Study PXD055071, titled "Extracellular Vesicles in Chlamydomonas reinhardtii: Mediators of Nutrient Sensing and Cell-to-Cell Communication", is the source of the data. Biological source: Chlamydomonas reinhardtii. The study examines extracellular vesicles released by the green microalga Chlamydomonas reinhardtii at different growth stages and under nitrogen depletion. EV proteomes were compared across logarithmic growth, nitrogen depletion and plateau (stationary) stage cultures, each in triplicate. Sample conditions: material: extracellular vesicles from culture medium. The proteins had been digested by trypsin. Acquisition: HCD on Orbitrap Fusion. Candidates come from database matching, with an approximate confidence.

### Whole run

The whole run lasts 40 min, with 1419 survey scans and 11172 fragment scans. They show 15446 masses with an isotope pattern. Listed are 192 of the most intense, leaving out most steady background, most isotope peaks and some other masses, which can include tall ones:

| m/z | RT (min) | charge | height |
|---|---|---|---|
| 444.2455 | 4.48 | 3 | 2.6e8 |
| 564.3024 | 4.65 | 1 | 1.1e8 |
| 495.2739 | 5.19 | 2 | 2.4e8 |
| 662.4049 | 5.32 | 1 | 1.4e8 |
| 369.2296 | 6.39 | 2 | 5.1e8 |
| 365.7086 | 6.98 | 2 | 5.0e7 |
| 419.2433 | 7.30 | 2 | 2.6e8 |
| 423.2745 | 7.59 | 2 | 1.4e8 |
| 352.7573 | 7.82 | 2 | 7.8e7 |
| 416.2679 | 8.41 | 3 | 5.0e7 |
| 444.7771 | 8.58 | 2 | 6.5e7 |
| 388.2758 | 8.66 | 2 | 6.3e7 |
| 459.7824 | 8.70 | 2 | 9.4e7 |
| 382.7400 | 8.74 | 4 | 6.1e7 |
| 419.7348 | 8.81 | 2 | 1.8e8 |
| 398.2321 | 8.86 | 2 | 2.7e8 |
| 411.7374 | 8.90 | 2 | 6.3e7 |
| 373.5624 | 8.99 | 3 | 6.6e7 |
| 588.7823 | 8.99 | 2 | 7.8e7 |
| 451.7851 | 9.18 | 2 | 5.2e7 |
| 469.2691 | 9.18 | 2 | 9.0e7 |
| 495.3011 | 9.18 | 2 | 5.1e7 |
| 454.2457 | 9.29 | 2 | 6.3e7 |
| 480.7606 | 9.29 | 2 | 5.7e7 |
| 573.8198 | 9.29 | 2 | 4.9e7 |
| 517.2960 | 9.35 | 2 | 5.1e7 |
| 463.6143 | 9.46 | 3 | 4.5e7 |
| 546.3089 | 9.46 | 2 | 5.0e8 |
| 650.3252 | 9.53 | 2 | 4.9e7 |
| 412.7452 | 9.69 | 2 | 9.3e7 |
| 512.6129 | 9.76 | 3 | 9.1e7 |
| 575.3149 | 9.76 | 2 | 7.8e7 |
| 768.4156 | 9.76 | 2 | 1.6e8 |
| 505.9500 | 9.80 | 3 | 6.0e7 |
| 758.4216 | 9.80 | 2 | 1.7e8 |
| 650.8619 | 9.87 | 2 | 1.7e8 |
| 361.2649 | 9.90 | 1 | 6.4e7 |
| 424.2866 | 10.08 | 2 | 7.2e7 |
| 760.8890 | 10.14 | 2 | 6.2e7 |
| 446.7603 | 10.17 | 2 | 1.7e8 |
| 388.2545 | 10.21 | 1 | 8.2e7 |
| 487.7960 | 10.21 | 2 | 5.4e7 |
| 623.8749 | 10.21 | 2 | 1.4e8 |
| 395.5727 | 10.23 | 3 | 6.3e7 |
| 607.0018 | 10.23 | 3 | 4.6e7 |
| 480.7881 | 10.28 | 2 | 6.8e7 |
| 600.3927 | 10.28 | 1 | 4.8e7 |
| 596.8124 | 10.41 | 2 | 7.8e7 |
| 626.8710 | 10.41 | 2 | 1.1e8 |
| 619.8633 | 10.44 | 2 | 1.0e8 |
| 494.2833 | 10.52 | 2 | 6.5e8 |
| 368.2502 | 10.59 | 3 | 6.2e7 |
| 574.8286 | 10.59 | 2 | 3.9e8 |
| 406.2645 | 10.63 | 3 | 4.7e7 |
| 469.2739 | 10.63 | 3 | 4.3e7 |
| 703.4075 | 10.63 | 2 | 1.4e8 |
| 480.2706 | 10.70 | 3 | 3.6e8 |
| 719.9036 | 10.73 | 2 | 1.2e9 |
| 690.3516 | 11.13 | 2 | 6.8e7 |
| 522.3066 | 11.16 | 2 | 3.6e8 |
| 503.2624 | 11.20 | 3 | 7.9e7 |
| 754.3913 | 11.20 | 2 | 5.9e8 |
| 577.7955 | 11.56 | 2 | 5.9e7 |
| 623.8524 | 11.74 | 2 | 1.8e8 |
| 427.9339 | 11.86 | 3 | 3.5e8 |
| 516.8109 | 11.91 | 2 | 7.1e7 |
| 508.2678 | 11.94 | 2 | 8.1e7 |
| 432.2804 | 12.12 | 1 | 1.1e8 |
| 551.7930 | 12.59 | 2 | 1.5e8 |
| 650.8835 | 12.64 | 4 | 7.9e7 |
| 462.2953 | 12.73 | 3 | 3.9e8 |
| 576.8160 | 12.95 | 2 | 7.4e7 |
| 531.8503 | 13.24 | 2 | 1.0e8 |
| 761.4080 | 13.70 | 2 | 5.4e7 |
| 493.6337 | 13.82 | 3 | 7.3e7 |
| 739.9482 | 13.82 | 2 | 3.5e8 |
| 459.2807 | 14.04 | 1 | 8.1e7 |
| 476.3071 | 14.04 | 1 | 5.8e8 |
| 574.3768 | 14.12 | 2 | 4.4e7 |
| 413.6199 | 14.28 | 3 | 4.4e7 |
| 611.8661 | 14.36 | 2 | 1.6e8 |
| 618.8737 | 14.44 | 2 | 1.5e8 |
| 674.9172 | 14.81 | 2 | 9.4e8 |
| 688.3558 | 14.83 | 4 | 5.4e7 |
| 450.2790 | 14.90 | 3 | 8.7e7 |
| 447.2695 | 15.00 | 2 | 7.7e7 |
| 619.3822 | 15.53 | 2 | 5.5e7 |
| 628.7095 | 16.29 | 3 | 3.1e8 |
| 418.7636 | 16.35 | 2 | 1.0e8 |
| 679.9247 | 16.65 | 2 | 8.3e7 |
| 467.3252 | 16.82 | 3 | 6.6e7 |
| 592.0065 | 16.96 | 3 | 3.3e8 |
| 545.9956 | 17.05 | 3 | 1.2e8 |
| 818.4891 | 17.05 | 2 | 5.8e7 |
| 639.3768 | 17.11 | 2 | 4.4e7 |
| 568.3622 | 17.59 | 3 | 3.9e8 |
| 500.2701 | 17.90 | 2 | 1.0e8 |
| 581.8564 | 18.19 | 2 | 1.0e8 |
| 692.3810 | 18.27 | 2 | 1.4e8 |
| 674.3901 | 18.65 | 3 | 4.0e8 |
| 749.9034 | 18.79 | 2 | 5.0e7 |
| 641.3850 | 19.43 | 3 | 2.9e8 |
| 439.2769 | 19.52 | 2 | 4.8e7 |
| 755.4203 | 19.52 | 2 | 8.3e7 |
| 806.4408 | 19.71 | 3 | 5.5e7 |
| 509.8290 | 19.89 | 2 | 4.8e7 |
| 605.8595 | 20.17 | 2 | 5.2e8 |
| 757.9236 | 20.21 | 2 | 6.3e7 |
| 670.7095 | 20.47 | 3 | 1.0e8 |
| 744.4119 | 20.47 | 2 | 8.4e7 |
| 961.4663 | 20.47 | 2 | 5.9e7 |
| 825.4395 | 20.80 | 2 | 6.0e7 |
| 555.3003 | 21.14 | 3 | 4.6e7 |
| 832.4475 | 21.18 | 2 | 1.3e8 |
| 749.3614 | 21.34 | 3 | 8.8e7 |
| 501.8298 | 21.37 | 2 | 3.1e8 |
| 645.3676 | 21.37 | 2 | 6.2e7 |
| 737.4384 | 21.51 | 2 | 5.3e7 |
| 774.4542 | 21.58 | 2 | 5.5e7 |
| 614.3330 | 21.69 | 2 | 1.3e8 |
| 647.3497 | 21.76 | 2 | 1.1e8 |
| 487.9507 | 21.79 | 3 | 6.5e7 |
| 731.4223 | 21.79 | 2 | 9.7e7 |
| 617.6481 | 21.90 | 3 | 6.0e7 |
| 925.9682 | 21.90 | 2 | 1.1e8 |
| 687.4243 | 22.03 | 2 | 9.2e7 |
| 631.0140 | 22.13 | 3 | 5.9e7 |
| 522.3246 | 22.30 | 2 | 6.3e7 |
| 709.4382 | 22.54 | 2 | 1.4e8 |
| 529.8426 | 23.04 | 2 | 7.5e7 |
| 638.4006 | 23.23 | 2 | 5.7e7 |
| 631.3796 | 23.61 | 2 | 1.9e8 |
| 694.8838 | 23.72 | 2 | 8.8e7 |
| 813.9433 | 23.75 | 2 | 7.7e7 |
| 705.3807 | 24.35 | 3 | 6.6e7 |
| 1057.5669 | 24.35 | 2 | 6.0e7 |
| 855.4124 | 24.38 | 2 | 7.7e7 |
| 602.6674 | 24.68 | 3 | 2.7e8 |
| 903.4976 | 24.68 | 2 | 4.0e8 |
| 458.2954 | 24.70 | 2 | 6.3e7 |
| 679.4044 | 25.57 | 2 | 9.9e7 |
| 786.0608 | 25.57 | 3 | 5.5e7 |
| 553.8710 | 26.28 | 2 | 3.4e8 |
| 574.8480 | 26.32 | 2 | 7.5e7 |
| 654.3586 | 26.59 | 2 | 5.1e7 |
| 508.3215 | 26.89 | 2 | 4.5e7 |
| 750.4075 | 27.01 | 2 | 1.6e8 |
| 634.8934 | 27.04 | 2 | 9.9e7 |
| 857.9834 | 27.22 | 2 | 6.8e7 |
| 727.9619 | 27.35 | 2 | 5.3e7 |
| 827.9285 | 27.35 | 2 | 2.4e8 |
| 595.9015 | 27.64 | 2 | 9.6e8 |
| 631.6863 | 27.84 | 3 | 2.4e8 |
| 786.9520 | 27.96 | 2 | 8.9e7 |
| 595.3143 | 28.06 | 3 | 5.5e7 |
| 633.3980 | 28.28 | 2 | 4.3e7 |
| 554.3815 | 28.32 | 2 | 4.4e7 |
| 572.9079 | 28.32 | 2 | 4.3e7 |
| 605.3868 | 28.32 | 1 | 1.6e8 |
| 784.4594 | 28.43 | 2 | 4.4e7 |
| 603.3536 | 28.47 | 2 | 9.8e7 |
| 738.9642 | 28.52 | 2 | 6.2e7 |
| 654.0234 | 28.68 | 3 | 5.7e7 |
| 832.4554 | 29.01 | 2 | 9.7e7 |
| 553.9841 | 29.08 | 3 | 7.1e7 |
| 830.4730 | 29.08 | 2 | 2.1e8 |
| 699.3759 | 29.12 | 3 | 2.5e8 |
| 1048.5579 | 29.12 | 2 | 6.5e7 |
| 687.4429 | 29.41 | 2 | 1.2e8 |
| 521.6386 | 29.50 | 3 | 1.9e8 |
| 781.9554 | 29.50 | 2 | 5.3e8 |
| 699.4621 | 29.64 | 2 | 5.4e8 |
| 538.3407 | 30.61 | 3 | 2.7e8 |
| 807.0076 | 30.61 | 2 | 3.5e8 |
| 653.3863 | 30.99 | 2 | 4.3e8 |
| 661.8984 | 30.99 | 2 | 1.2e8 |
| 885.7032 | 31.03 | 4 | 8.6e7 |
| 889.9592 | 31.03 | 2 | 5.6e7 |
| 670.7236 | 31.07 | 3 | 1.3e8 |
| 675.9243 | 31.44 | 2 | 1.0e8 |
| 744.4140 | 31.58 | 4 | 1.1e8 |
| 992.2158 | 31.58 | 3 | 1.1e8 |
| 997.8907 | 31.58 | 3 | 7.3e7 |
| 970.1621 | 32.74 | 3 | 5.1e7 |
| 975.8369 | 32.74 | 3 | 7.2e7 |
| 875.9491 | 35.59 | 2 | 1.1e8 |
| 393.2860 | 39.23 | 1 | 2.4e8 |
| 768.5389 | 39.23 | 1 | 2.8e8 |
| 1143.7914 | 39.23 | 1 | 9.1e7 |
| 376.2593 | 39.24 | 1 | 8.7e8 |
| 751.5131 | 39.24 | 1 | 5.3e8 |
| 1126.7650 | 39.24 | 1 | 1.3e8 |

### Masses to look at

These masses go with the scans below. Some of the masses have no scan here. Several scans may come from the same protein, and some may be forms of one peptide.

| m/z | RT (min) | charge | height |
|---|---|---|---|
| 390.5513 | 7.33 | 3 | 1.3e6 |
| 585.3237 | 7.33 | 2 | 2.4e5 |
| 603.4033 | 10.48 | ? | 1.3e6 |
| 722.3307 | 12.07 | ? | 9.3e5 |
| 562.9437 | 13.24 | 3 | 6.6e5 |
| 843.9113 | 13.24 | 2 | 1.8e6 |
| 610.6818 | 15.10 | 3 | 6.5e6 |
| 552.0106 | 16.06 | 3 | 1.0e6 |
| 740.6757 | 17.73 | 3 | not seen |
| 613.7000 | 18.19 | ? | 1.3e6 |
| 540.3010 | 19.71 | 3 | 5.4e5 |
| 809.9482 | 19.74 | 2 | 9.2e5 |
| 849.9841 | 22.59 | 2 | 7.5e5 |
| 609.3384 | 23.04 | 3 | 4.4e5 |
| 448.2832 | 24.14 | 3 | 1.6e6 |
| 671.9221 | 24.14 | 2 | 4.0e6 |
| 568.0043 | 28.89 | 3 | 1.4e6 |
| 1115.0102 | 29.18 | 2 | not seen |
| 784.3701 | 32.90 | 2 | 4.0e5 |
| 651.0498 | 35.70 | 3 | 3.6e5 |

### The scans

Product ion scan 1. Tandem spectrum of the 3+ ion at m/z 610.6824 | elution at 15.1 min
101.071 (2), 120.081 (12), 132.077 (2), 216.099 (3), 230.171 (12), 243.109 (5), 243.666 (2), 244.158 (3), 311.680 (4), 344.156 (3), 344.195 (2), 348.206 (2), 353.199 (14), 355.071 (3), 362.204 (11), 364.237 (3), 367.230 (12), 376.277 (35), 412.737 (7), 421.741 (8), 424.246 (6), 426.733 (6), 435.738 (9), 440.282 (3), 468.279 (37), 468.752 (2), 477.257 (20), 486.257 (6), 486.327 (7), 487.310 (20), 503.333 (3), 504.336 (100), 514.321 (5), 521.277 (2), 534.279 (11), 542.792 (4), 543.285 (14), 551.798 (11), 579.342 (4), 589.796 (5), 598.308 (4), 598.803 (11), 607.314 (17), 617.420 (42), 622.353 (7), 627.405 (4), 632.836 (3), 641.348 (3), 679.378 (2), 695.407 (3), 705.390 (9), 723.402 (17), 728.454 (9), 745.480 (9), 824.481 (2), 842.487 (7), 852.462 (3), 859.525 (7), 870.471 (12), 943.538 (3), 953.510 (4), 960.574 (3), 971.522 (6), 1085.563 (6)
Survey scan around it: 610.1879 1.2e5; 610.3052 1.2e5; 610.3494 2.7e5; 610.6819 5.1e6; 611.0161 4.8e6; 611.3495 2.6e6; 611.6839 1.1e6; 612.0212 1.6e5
Sequence: (+229.16)-HTPGTFTNQIQK(+229.16) (prob. 0.99)
Peak identities:
y2+	504.34
y3+	617.42
b2+	468.28
y1+	376.28
y2-NH3+	487.31
b7-H2O++	477.26
b5+	723.40
b9++	607.31
b8++	543.29
b5-H2O++	353.20
b1+	367.23
b6+	870.47
cleaved tag	230.17
imm. F	120.08
b9-NH3++	598.80
b5++	362.20
b8-H2O++	534.28
y4+	745.48
y4-NH3+	728.45
b5-H2O+	705.39
b6++	435.74
y5+	859.53
y2-H2O+	486.33
b4+	622.35
b7++	486.26
b8+	1085.56
b6-H2O++	426.73
b7+	971.52
internal NQ	243.11
b9-H2O++	598.31
b7-H2O+	953.51
b4++	311.68
a5+	695.41
internal TN	216.10
y2-NH3++	244.16
internal TNQ	344.16
a2+	440.28
b6-H2O+	852.46
y6+	960.57
y6-NH3+	943.54
imm. Q	101.07

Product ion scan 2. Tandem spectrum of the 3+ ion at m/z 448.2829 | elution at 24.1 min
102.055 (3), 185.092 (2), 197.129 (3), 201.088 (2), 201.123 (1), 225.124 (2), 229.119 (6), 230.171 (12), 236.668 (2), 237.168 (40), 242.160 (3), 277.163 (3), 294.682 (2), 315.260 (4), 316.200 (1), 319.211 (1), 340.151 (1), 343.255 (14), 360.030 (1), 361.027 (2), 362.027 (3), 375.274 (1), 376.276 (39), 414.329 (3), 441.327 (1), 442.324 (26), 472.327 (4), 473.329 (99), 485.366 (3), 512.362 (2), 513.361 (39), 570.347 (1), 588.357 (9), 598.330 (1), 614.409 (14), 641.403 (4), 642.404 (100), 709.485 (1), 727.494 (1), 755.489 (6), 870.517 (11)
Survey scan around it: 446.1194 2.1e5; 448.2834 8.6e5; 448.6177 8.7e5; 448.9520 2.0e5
Sequence: (+229.16)-LVAEIDPK(+229.16) (prob. 0.99)
Peak identities:
b4+	642.40
y2+	473.33
y2++	237.17
b3+	513.36
y1+	376.28
b2+	442.32
b1+	343.26
a4+	614.41
cleaved tag	230.17
b6+	870.52
y3+	588.36
b5+	755.49
internal ID	229.12
a1+	315.26
a3+	485.37
a2+	414.33
imm. E	102.06
internal AE	201.09
y3++	294.68
a5+	727.49
internal ID-CO	201.12
y3-H2O+	570.35

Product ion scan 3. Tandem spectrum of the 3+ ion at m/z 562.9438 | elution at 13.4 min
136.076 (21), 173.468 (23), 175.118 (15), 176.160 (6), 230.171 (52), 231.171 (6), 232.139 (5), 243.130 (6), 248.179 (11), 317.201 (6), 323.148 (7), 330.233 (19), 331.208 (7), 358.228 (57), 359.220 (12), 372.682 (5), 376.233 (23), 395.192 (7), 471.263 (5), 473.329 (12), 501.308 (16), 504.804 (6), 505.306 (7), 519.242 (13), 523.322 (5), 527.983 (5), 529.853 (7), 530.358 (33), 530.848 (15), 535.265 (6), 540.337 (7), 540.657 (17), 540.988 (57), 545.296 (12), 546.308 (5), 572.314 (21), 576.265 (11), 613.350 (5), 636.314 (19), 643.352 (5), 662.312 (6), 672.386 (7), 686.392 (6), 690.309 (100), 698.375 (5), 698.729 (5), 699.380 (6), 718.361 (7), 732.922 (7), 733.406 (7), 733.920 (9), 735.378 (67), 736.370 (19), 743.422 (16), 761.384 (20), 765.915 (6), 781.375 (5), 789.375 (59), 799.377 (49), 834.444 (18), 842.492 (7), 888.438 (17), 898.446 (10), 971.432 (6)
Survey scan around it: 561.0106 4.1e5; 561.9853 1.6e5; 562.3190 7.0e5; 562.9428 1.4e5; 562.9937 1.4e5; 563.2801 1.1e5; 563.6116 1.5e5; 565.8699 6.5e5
Sequence: (+229.16)-EC(+57.02)GNVVYTNVM(+15.99)R (prob. 0.99)
Peak identities:
b4+	690.31
y6-CH4SO+	735.38
b5+	789.38
cleaved tag	230.17
y6+	799.38
imm. Y	136.08
y5-CH4SO+	572.31
a5+	761.38
y5+	636.31
y7-CH4SO+	834.44
b6+	888.44
y1+	175.12
b2+	519.24
b3+	576.27
y7+	898.45
y4+	535.27
cleaved tag 13C	231.17
a4+	662.31
y6-H2O+	781.38

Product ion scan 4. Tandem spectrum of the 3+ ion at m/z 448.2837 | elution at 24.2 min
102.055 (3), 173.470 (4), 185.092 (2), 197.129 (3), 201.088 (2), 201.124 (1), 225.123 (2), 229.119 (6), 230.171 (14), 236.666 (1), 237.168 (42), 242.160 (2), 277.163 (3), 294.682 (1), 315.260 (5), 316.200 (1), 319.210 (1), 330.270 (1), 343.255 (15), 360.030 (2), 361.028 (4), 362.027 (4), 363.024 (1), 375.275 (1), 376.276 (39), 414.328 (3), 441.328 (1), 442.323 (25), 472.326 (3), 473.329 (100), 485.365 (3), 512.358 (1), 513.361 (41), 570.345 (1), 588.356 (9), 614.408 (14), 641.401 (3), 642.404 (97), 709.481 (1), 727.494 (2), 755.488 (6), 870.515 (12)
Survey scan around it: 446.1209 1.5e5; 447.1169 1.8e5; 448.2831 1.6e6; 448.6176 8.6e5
Same precursor as scan 2 and at about the same time. The peaks in common include scan 2's b4+, b5+, b6+, y1+, y2+, y2++, y3+ and y3++.
Sequence: (+229.16)-LVAEIDPK(+229.16) (prob. 0.99)
Peak identities:
y2+	473.33
b4+	642.40
y2++	237.17
b3+	513.36
y1+	376.28
b2+	442.32
b1+	343.26
cleaved tag	230.17
a4+	614.41
b6+	870.52
y3+	588.36
internal ID	229.12
b5+	755.49
a1+	315.26
a2+	414.33
imm. E	102.06
a3+	485.37
internal AE	201.09
a5+	727.49
y3++	294.68
internal ID-CO	201.12
y3-H2O+	570.35

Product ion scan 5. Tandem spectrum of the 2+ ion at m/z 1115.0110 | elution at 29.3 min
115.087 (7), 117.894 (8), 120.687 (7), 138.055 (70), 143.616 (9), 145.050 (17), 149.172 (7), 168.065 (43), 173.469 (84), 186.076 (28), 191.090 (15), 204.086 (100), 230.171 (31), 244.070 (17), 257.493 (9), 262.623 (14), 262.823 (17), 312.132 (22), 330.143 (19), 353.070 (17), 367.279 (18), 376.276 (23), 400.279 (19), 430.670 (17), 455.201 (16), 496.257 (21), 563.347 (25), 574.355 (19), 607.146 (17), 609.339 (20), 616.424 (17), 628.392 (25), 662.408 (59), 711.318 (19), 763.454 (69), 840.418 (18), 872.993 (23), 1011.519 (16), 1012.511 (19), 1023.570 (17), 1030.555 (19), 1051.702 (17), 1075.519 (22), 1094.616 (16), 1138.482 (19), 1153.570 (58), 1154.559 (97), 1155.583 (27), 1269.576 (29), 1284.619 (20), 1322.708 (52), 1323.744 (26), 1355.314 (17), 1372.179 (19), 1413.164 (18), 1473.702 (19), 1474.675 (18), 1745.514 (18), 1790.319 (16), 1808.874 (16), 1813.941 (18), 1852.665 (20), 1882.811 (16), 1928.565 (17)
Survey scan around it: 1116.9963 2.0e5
Sequence: unassigned

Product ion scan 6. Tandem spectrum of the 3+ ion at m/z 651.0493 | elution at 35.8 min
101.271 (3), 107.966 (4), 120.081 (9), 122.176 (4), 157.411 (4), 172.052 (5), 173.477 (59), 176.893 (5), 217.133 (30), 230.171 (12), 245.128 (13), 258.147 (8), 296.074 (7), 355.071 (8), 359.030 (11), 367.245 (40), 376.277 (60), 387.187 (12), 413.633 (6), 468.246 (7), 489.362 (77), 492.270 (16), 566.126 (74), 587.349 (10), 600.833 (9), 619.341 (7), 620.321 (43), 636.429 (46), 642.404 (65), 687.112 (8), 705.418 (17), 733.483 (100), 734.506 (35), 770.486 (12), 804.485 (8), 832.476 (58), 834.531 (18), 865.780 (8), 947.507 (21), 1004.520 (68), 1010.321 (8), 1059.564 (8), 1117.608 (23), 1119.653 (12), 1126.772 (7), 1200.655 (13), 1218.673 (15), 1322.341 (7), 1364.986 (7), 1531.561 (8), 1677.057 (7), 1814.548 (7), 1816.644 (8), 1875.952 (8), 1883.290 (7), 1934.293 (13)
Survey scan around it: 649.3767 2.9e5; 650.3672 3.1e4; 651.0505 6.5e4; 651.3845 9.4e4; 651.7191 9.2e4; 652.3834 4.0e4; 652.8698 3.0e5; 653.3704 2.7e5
Sequence: (+229.16)-FDQIVN(+0.98)GLTPFLK(+229.16) (prob. 0.99)
Peak identities:
y4+	733.48
y2+	489.36
b7+	1004.52
y1+	376.28
b5+	832.48
y3+	636.43
b3+	620.32
y4++	367.25
internal PF-CO	217.13
b8+	1117.61
b6+	947.51
y5+	834.53
b2+	492.27
b9+	1218.67
b9-H2O+	1200.66
internal PF	245.13
y8+	1119.65
internal N(+0.98)GLT	387.19
cleaved tag	230.17
imm. F	120.08
a5+	804.49

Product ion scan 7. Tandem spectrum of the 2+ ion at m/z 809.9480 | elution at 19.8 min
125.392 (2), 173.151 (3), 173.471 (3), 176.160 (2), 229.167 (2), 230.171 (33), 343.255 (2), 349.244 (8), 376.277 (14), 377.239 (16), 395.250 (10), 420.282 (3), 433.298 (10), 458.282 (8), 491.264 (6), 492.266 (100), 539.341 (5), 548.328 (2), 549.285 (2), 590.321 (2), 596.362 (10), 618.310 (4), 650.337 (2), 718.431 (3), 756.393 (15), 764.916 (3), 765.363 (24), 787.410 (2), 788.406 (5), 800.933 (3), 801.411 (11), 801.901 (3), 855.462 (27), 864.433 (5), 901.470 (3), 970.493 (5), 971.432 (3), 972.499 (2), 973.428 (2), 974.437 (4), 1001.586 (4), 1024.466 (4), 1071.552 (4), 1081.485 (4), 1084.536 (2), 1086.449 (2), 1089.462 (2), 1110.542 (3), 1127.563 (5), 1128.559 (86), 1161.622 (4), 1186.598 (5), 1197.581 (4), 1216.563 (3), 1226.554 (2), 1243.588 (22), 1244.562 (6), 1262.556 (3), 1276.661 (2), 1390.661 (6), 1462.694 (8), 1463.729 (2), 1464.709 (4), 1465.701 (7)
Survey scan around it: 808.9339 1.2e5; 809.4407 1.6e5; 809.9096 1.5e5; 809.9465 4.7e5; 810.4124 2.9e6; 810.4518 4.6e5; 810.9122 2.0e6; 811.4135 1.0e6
Sequence: (+229.16)-LDC(+57.02)PSVAVDGK(+229.16) (prob. 0.90)
Peak identities:
cleaved tag	230.17
y1+	376.28
y2+	433.30
b2+	458.28
b9+	1186.60
y9+	1161.62
y8+	1001.59
b3+	618.31
precursor-H2O++	800.93
y5+	718.43
b6+	901.47
y3+	548.33
b7+	972.50
b1+	343.26
a3+	590.32
y10+	1276.66

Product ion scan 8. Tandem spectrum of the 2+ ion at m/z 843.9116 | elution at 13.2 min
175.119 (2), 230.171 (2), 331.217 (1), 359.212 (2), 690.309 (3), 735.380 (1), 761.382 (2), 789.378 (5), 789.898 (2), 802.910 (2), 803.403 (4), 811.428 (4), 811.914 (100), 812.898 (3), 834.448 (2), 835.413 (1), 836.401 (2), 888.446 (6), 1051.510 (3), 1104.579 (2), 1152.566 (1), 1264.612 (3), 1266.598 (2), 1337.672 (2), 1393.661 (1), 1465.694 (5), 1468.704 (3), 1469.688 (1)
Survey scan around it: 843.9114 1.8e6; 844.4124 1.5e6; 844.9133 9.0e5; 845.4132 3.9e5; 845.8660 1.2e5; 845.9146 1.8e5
Same neutral mass as scan 3, in a different charge state and at about the same time. The peaks in common include scan 3's b4+, b5+, b6+ and y1+.
Sequence: (+229.16)-EC(+57.02)GNVVYTNVM(+15.99)R (prob. 0.99)
Peak identities:
precursor-CH4SO++	811.91
b6+	888.45
b5+	789.38
y11-CH4SO+	1264.61
b4+	690.31
b7+	1051.51
cleaved tag	230.17
b1+	359.21
y1+	175.12
b9+	1266.60
y10-CH4SO+	1104.58
y7-CH4SO+	834.45
a5+	761.38
b8+	1152.57
y6-CH4SO+	735.38
a1+	331.22

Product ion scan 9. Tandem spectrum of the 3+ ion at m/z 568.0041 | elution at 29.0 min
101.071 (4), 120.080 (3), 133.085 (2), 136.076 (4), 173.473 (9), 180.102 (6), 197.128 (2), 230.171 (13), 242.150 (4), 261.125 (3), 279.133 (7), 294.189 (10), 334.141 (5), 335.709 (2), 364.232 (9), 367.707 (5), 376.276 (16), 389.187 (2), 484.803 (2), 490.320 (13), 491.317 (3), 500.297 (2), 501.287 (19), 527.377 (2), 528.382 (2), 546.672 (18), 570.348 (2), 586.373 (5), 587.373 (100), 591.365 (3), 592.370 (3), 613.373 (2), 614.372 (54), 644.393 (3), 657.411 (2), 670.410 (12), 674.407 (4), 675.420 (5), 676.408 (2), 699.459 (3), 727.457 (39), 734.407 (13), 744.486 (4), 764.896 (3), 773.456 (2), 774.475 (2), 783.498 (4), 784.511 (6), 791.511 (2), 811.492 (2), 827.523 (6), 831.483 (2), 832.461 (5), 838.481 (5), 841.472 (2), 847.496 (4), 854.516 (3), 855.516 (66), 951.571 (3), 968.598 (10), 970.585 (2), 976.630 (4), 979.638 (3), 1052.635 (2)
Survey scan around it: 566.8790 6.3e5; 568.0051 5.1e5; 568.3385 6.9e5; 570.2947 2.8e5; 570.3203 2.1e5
Sequence: (+229.16)-VGDLLQIM(+15.99)PNK(+229.16) (prob. 0.99)
Peak identities:
y3+	587.37
b6+	855.52
b4+	614.37
b5+	727.46
b3+	501.29
precursor-CH4SO+++	546.67
y1+	376.28
y4+	734.41
cleaved tag	230.17
y2+	490.32
y4-CH4SO+	670.41
y3++	294.19
b7+	968.60
a6+	827.52
a4+	586.37
b6-NH3+	838.48
y4++	367.71
imm. Q	101.07
y5-CH4SO+	783.50
y5+	847.50
internal LQ	242.15
a5+	699.46
b7-NH3+	951.57
internal IM(+15.99)	261.13
y3-NH3+	570.35
y4-CH4SO++	335.71
internal QIM(+15.99)	389.19

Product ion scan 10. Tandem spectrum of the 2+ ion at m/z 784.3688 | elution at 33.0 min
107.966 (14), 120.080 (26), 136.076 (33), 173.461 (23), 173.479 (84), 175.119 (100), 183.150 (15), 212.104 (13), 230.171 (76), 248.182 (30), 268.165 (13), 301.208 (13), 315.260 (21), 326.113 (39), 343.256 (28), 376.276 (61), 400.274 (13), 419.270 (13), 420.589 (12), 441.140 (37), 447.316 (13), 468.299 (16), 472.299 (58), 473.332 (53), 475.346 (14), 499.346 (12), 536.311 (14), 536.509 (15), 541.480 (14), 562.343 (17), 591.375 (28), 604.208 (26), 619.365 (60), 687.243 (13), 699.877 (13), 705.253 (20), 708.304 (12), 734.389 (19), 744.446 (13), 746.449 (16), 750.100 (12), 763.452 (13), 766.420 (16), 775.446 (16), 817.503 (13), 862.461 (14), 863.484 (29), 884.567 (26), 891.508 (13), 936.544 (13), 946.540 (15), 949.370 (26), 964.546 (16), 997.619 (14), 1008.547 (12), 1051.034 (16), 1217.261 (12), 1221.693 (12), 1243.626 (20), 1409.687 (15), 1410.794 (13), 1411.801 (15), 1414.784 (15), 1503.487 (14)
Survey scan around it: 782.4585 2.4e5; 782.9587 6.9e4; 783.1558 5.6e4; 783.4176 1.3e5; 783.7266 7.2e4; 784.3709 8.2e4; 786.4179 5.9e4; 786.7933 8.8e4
Sequence: (+229.16)-IEFPFTYDC(+47.98)R (prob. 0.90)
Peak identities:
y1+	175.12
cleaved tag	230.17
b3+	619.37
b2+	472.30
y2+	326.11
y3+	441.14
imm. Y	136.08
b5+	863.48
b1+	343.26
a3+	591.38
y4+	604.21
imm. F	120.08
y7+	949.37
a1+	315.26
y5+	705.25
b6+	964.55
b6-H2O+	946.54
a6+	936.54
y5-H2O+	687.24

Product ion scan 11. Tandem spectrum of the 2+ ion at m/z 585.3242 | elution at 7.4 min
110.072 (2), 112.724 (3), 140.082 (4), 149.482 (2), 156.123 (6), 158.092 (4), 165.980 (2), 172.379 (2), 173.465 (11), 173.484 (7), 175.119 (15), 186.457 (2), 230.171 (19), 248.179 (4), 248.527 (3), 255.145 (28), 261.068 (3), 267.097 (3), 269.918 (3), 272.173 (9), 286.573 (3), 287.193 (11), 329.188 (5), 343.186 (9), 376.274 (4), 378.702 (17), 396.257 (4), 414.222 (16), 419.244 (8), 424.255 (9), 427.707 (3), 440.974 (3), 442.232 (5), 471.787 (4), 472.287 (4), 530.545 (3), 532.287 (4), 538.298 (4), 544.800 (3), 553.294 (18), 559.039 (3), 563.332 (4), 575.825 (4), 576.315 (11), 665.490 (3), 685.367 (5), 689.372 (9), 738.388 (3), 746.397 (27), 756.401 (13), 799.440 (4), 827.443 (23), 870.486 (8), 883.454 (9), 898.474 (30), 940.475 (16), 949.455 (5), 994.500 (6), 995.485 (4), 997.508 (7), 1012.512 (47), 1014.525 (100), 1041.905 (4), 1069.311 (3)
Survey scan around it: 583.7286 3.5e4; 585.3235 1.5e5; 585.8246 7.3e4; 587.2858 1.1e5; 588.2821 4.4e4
Sequence: (+229.16)-GHGGFAAAPR (prob. 0.99)
Peak identities:
b8+	898.47
y2-NH3+	255.15
y8+	746.40
b7+	827.44
cleaved tag	230.17
b6++	378.70
b7++	414.22
y1+	175.12
b6+	756.40
precursor-H2O++	576.32
b1+	287.19
y7+	689.37
y2+	272.17
b5++	343.19
y9+	883.45
b2+	424.26
a8+	870.49
y9++	442.23
b5+	685.37
a2+	396.26
a7+	799.44
y1-NH3+	158.09
b4+	538.30
b6-H2O+	738.39
imm. H	110.07

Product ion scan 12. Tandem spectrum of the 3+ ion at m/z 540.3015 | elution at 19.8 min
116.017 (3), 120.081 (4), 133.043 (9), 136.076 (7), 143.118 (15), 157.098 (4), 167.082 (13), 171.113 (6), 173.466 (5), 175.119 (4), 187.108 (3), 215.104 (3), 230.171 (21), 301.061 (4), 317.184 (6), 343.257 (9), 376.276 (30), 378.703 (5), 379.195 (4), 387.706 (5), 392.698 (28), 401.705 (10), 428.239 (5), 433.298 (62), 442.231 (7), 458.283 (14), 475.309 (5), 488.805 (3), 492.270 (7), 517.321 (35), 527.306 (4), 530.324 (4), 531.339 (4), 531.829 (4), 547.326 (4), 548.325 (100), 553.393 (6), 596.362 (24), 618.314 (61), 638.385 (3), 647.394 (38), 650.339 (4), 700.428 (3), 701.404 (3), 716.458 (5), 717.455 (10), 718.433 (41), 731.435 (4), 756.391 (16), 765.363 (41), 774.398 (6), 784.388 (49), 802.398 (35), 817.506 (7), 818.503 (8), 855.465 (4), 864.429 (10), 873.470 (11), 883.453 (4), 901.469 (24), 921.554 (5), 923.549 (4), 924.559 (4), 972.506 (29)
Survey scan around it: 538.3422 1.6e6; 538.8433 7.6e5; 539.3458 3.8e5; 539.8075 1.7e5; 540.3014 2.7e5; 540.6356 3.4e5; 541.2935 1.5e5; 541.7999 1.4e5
Same neutral mass as scan 7, in a different charge state and at about the same time. The peaks in common include scan 7's b2+, b3+, b6+, b7+, y1+, y2+, y3+ and y5+.
Sequence: (+229.16)-LDC(+57.02)PSVAVDGK(+229.16) (prob. 0.99)
Peak identities:
y3+	548.33
y2+	433.30
b3+	618.31
b5-H2O+	784.39
y5+	718.43
y4+	647.39
b5+	802.40
y1+	376.28
b7+	972.51
b6+	901.47
cleaved tag	230.17
internal VA-CO	143.12
b2+	458.28
a6+	873.47
b1+	343.26
imm. C(cam)	133.04
y6+	817.51
internal VA	171.11
b6-H2O+	883.45
internal VD	215.10
internal SV	187.11
y5-NH3+	701.40
y5-H2O+	700.43

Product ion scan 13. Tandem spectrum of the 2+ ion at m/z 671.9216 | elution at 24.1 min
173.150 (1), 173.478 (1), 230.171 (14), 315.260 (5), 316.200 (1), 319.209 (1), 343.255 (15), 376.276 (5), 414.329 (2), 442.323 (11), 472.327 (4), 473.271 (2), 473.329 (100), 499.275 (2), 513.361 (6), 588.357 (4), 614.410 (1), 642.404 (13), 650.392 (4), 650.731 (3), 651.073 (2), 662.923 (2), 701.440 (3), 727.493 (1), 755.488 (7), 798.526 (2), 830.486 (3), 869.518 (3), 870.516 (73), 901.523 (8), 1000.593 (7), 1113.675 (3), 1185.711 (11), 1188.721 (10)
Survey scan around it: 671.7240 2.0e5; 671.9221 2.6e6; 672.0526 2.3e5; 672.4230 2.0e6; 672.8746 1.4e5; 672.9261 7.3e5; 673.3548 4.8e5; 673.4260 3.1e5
The same neutral mass as scan 4, in a different charge state and at about the same time. The peaks in common include scan 4's b2+, b3+, b4+, b5+, b6+, y1+, y2+ and y3+.
Sequence: (+229.16)-LVAEIDPK(+229.16) (prob. 0.99)
Peak identities:
y2+	473.33
b6+	870.52
b1+	343.26
cleaved tag	230.17
b4+	642.40
b2+	442.32
y6+	901.52
y7+	1000.59
b5+	755.49
b3+	513.36
y1+	376.28
a1+	315.26
y3+	588.36
y4+	701.44
y5+	830.49
a2+	414.33
precursor-H2O++	662.92
a4+	614.41
a5+	727.49

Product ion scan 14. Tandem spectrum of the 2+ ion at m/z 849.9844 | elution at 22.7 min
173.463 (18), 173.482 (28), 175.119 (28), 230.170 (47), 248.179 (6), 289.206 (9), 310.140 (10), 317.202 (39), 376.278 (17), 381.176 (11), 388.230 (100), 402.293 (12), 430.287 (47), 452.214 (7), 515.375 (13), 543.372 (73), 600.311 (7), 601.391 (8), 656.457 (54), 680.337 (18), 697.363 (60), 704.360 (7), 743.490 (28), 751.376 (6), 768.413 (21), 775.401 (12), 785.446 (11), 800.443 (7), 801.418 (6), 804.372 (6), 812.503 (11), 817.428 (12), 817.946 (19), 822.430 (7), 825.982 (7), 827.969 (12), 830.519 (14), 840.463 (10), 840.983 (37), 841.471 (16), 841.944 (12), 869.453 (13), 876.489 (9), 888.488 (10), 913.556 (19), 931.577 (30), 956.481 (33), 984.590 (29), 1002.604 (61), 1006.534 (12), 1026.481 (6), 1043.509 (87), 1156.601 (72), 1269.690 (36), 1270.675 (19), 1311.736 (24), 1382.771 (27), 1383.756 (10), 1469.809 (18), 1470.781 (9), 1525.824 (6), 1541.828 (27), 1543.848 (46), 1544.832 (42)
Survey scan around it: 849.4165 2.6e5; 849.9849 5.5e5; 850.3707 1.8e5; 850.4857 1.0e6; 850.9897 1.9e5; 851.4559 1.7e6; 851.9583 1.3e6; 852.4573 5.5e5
Sequence: (+229.16)-SLLLSSTAPPDAAAR (prob. 0.99)
Peak identities:
y4+	388.23
y11+	1043.51
b3+	543.37
y12+	1156.60
b8+	1002.60
y7+	697.36
b4+	656.46
cleaved tag	230.17
b2+	430.29
b1+	317.20
precursor-H2O++	840.98
y13+	1269.69
y10+	956.48
b7+	931.58
b8-H2O+	984.59
y1+	175.12
b5+	743.49
b12+	1382.77
b11+	1311.74
b7-H2O+	913.56
y7-NH3+	680.34
precursor-NH3++	841.47
b6+	830.52
a3+	515.38
y9+	869.45
a2+	402.29
internal APPD	381.18
b6-H2O+	812.50
internal PPD	310.14
a1+	289.21
internal PPDAA	452.21
y6+	600.31
y11-NH3+	1026.48
y8-NH3+	751.38

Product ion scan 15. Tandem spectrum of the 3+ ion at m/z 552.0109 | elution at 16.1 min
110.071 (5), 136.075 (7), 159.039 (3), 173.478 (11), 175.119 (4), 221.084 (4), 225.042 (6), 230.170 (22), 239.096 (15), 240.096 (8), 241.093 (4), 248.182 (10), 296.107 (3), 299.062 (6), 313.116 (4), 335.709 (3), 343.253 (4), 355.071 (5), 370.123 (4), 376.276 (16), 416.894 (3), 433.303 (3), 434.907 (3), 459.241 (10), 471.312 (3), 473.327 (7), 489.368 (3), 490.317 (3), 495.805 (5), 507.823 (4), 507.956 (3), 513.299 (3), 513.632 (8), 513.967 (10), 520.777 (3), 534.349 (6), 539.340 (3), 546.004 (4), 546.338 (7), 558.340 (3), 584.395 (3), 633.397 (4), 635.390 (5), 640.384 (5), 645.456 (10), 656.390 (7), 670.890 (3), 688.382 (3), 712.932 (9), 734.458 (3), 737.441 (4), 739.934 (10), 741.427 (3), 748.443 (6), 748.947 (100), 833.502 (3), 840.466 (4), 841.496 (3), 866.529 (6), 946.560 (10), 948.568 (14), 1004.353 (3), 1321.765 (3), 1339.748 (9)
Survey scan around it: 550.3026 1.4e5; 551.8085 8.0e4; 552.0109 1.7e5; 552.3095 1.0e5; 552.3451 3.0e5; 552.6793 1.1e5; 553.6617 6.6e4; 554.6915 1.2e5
Sequence: (+229.16)-LNK(+229.16)AETYK(+229.16) (prob. 0.75); or anything else (prob. 0.25)
Peak identities:
cleaved tag	230.17
y1+	376.28
imm. Y	136.08
y7++	656.39
precursor-NH3+++	546.34
y3+	640.38
y5+	840.47
b5++	507.82
b1+	343.25
precursor-H2O+++	546.00
b6++	558.34
y2+	539.34

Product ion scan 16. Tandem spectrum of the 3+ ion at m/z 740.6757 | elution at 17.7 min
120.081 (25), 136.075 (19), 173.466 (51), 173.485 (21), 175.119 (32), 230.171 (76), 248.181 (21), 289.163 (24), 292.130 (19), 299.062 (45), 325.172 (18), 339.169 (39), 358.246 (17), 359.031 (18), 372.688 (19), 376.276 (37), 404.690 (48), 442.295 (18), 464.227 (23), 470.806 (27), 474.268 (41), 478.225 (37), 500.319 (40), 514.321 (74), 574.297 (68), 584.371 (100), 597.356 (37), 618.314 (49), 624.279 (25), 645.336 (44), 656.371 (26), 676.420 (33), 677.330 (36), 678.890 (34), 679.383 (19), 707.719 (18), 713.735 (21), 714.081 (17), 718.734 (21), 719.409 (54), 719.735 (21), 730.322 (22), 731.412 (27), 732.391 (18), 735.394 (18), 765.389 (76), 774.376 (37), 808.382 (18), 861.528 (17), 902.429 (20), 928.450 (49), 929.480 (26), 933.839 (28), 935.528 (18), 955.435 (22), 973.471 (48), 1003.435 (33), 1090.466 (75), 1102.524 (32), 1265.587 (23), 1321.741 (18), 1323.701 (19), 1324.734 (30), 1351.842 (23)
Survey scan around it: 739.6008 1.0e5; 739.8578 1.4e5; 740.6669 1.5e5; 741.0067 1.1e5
Sequence: (+229.16)-M(+15.99)YHMFYEAQEAPAGSSR (prob. 0.99)
Peak identities:
cleaved tag	230.17
y6+	574.30
y10+	973.47
b4++	404.69
y7+	645.34
b3++	339.17
b5++	478.23
y8+	774.38
b3+	677.33
y11+	1102.52
y1+	175.12
imm. F	120.08
b7++	624.28
y12+	1265.59
b5+	955.44
y9+	902.43
imm. Y	136.08
b4+	808.38

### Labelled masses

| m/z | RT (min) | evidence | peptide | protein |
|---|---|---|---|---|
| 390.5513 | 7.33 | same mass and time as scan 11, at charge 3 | (+229.16)-GHGGFAAAPR | Carboxypeptidase (A0A2K3E3E4) |
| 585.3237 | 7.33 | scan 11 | (+229.16)-GHGGFAAAPR | Carboxypeptidase (A0A2K3E3E4) |
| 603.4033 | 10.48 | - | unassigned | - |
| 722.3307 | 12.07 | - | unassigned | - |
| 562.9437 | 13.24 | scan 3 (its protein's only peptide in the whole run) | (+229.16)-EC(+57.02)GNVVYTNVM(+15.99)R | GBP1 (rests on one peptide) |
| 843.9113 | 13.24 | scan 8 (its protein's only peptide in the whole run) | (+229.16)-EC(+57.02)GNVVYTNVM(+15.99)R | GBP1 (rests on one peptide) |
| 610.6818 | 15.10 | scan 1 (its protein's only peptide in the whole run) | (+229.16)-HTPGTFTNQIQK(+229.16) | CHLREDRAFT_126059 (rests on one peptide) |
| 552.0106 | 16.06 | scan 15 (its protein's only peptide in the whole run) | (+229.16)-LNK(+229.16)AETYK(+229.16) (uncertain) | Histone H2B (A8JCT1), if the peptide is right (rests on one peptide) |
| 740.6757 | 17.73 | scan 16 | (+229.16)-M(+15.99)YHMFYEAQEAPAGSSR | Carboxypeptidase (A0A2K3E3E4) |
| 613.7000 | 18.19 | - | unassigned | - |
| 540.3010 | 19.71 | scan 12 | (+229.16)-LDC(+57.02)PSVAVDGK(+229.16) | Tr-type G domain-containing protein (A0A2K3DPW5) |
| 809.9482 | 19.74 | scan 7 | (+229.16)-LDC(+57.02)PSVAVDGK(+229.16) | Tr-type G domain-containing protein (A0A2K3DPW5) |
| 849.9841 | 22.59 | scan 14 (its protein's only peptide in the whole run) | (+229.16)-SLLLSSTAPPDAAAR | Uncharacterized protein (A0A2K3DTP8) (rests on one peptide) |
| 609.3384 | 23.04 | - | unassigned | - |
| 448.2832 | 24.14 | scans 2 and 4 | (+229.16)-LVAEIDPK(+229.16) | Tr-type G domain-containing protein (A0A2K3DPW5) |
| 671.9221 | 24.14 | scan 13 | (+229.16)-LVAEIDPK(+229.16) | Tr-type G domain-containing protein (A0A2K3DPW5) |
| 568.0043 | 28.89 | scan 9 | (+229.16)-VGDLLQIM(+15.99)PNK(+229.16) | Tr-type G domain-containing protein (A0A2K3DPW5) |
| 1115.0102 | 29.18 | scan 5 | unassigned | - |
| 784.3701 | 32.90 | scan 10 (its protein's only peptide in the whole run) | (+229.16)-IEFPFTYDC(+47.98)R | Pherophorin domain-containing protein (A0A2K3E1Q2) (rests on one peptide) |
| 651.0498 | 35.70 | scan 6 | (+229.16)-FDQIVN(+0.98)GLTPFLK(+229.16) | Tr-type G domain-containing protein (A0A2K3DPW5) |

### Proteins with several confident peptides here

- Scans 2, 4, 6, 7, 9, 12 and 13: 4 peptides of Tr-type G domain-containing protein (CHLRE_06g284750v5, A0A2K3DPW5). These scans cover residues 291-301, 307-319, 403-413 and 506-513 of its 574 residues.
- Scans 11 and 16: 2 peptides of Carboxypeptidase (CHLRE_02g116500v5, A0A2K3E3E4). These scans cover residues 84-100 and 420-429 of its 509 residues.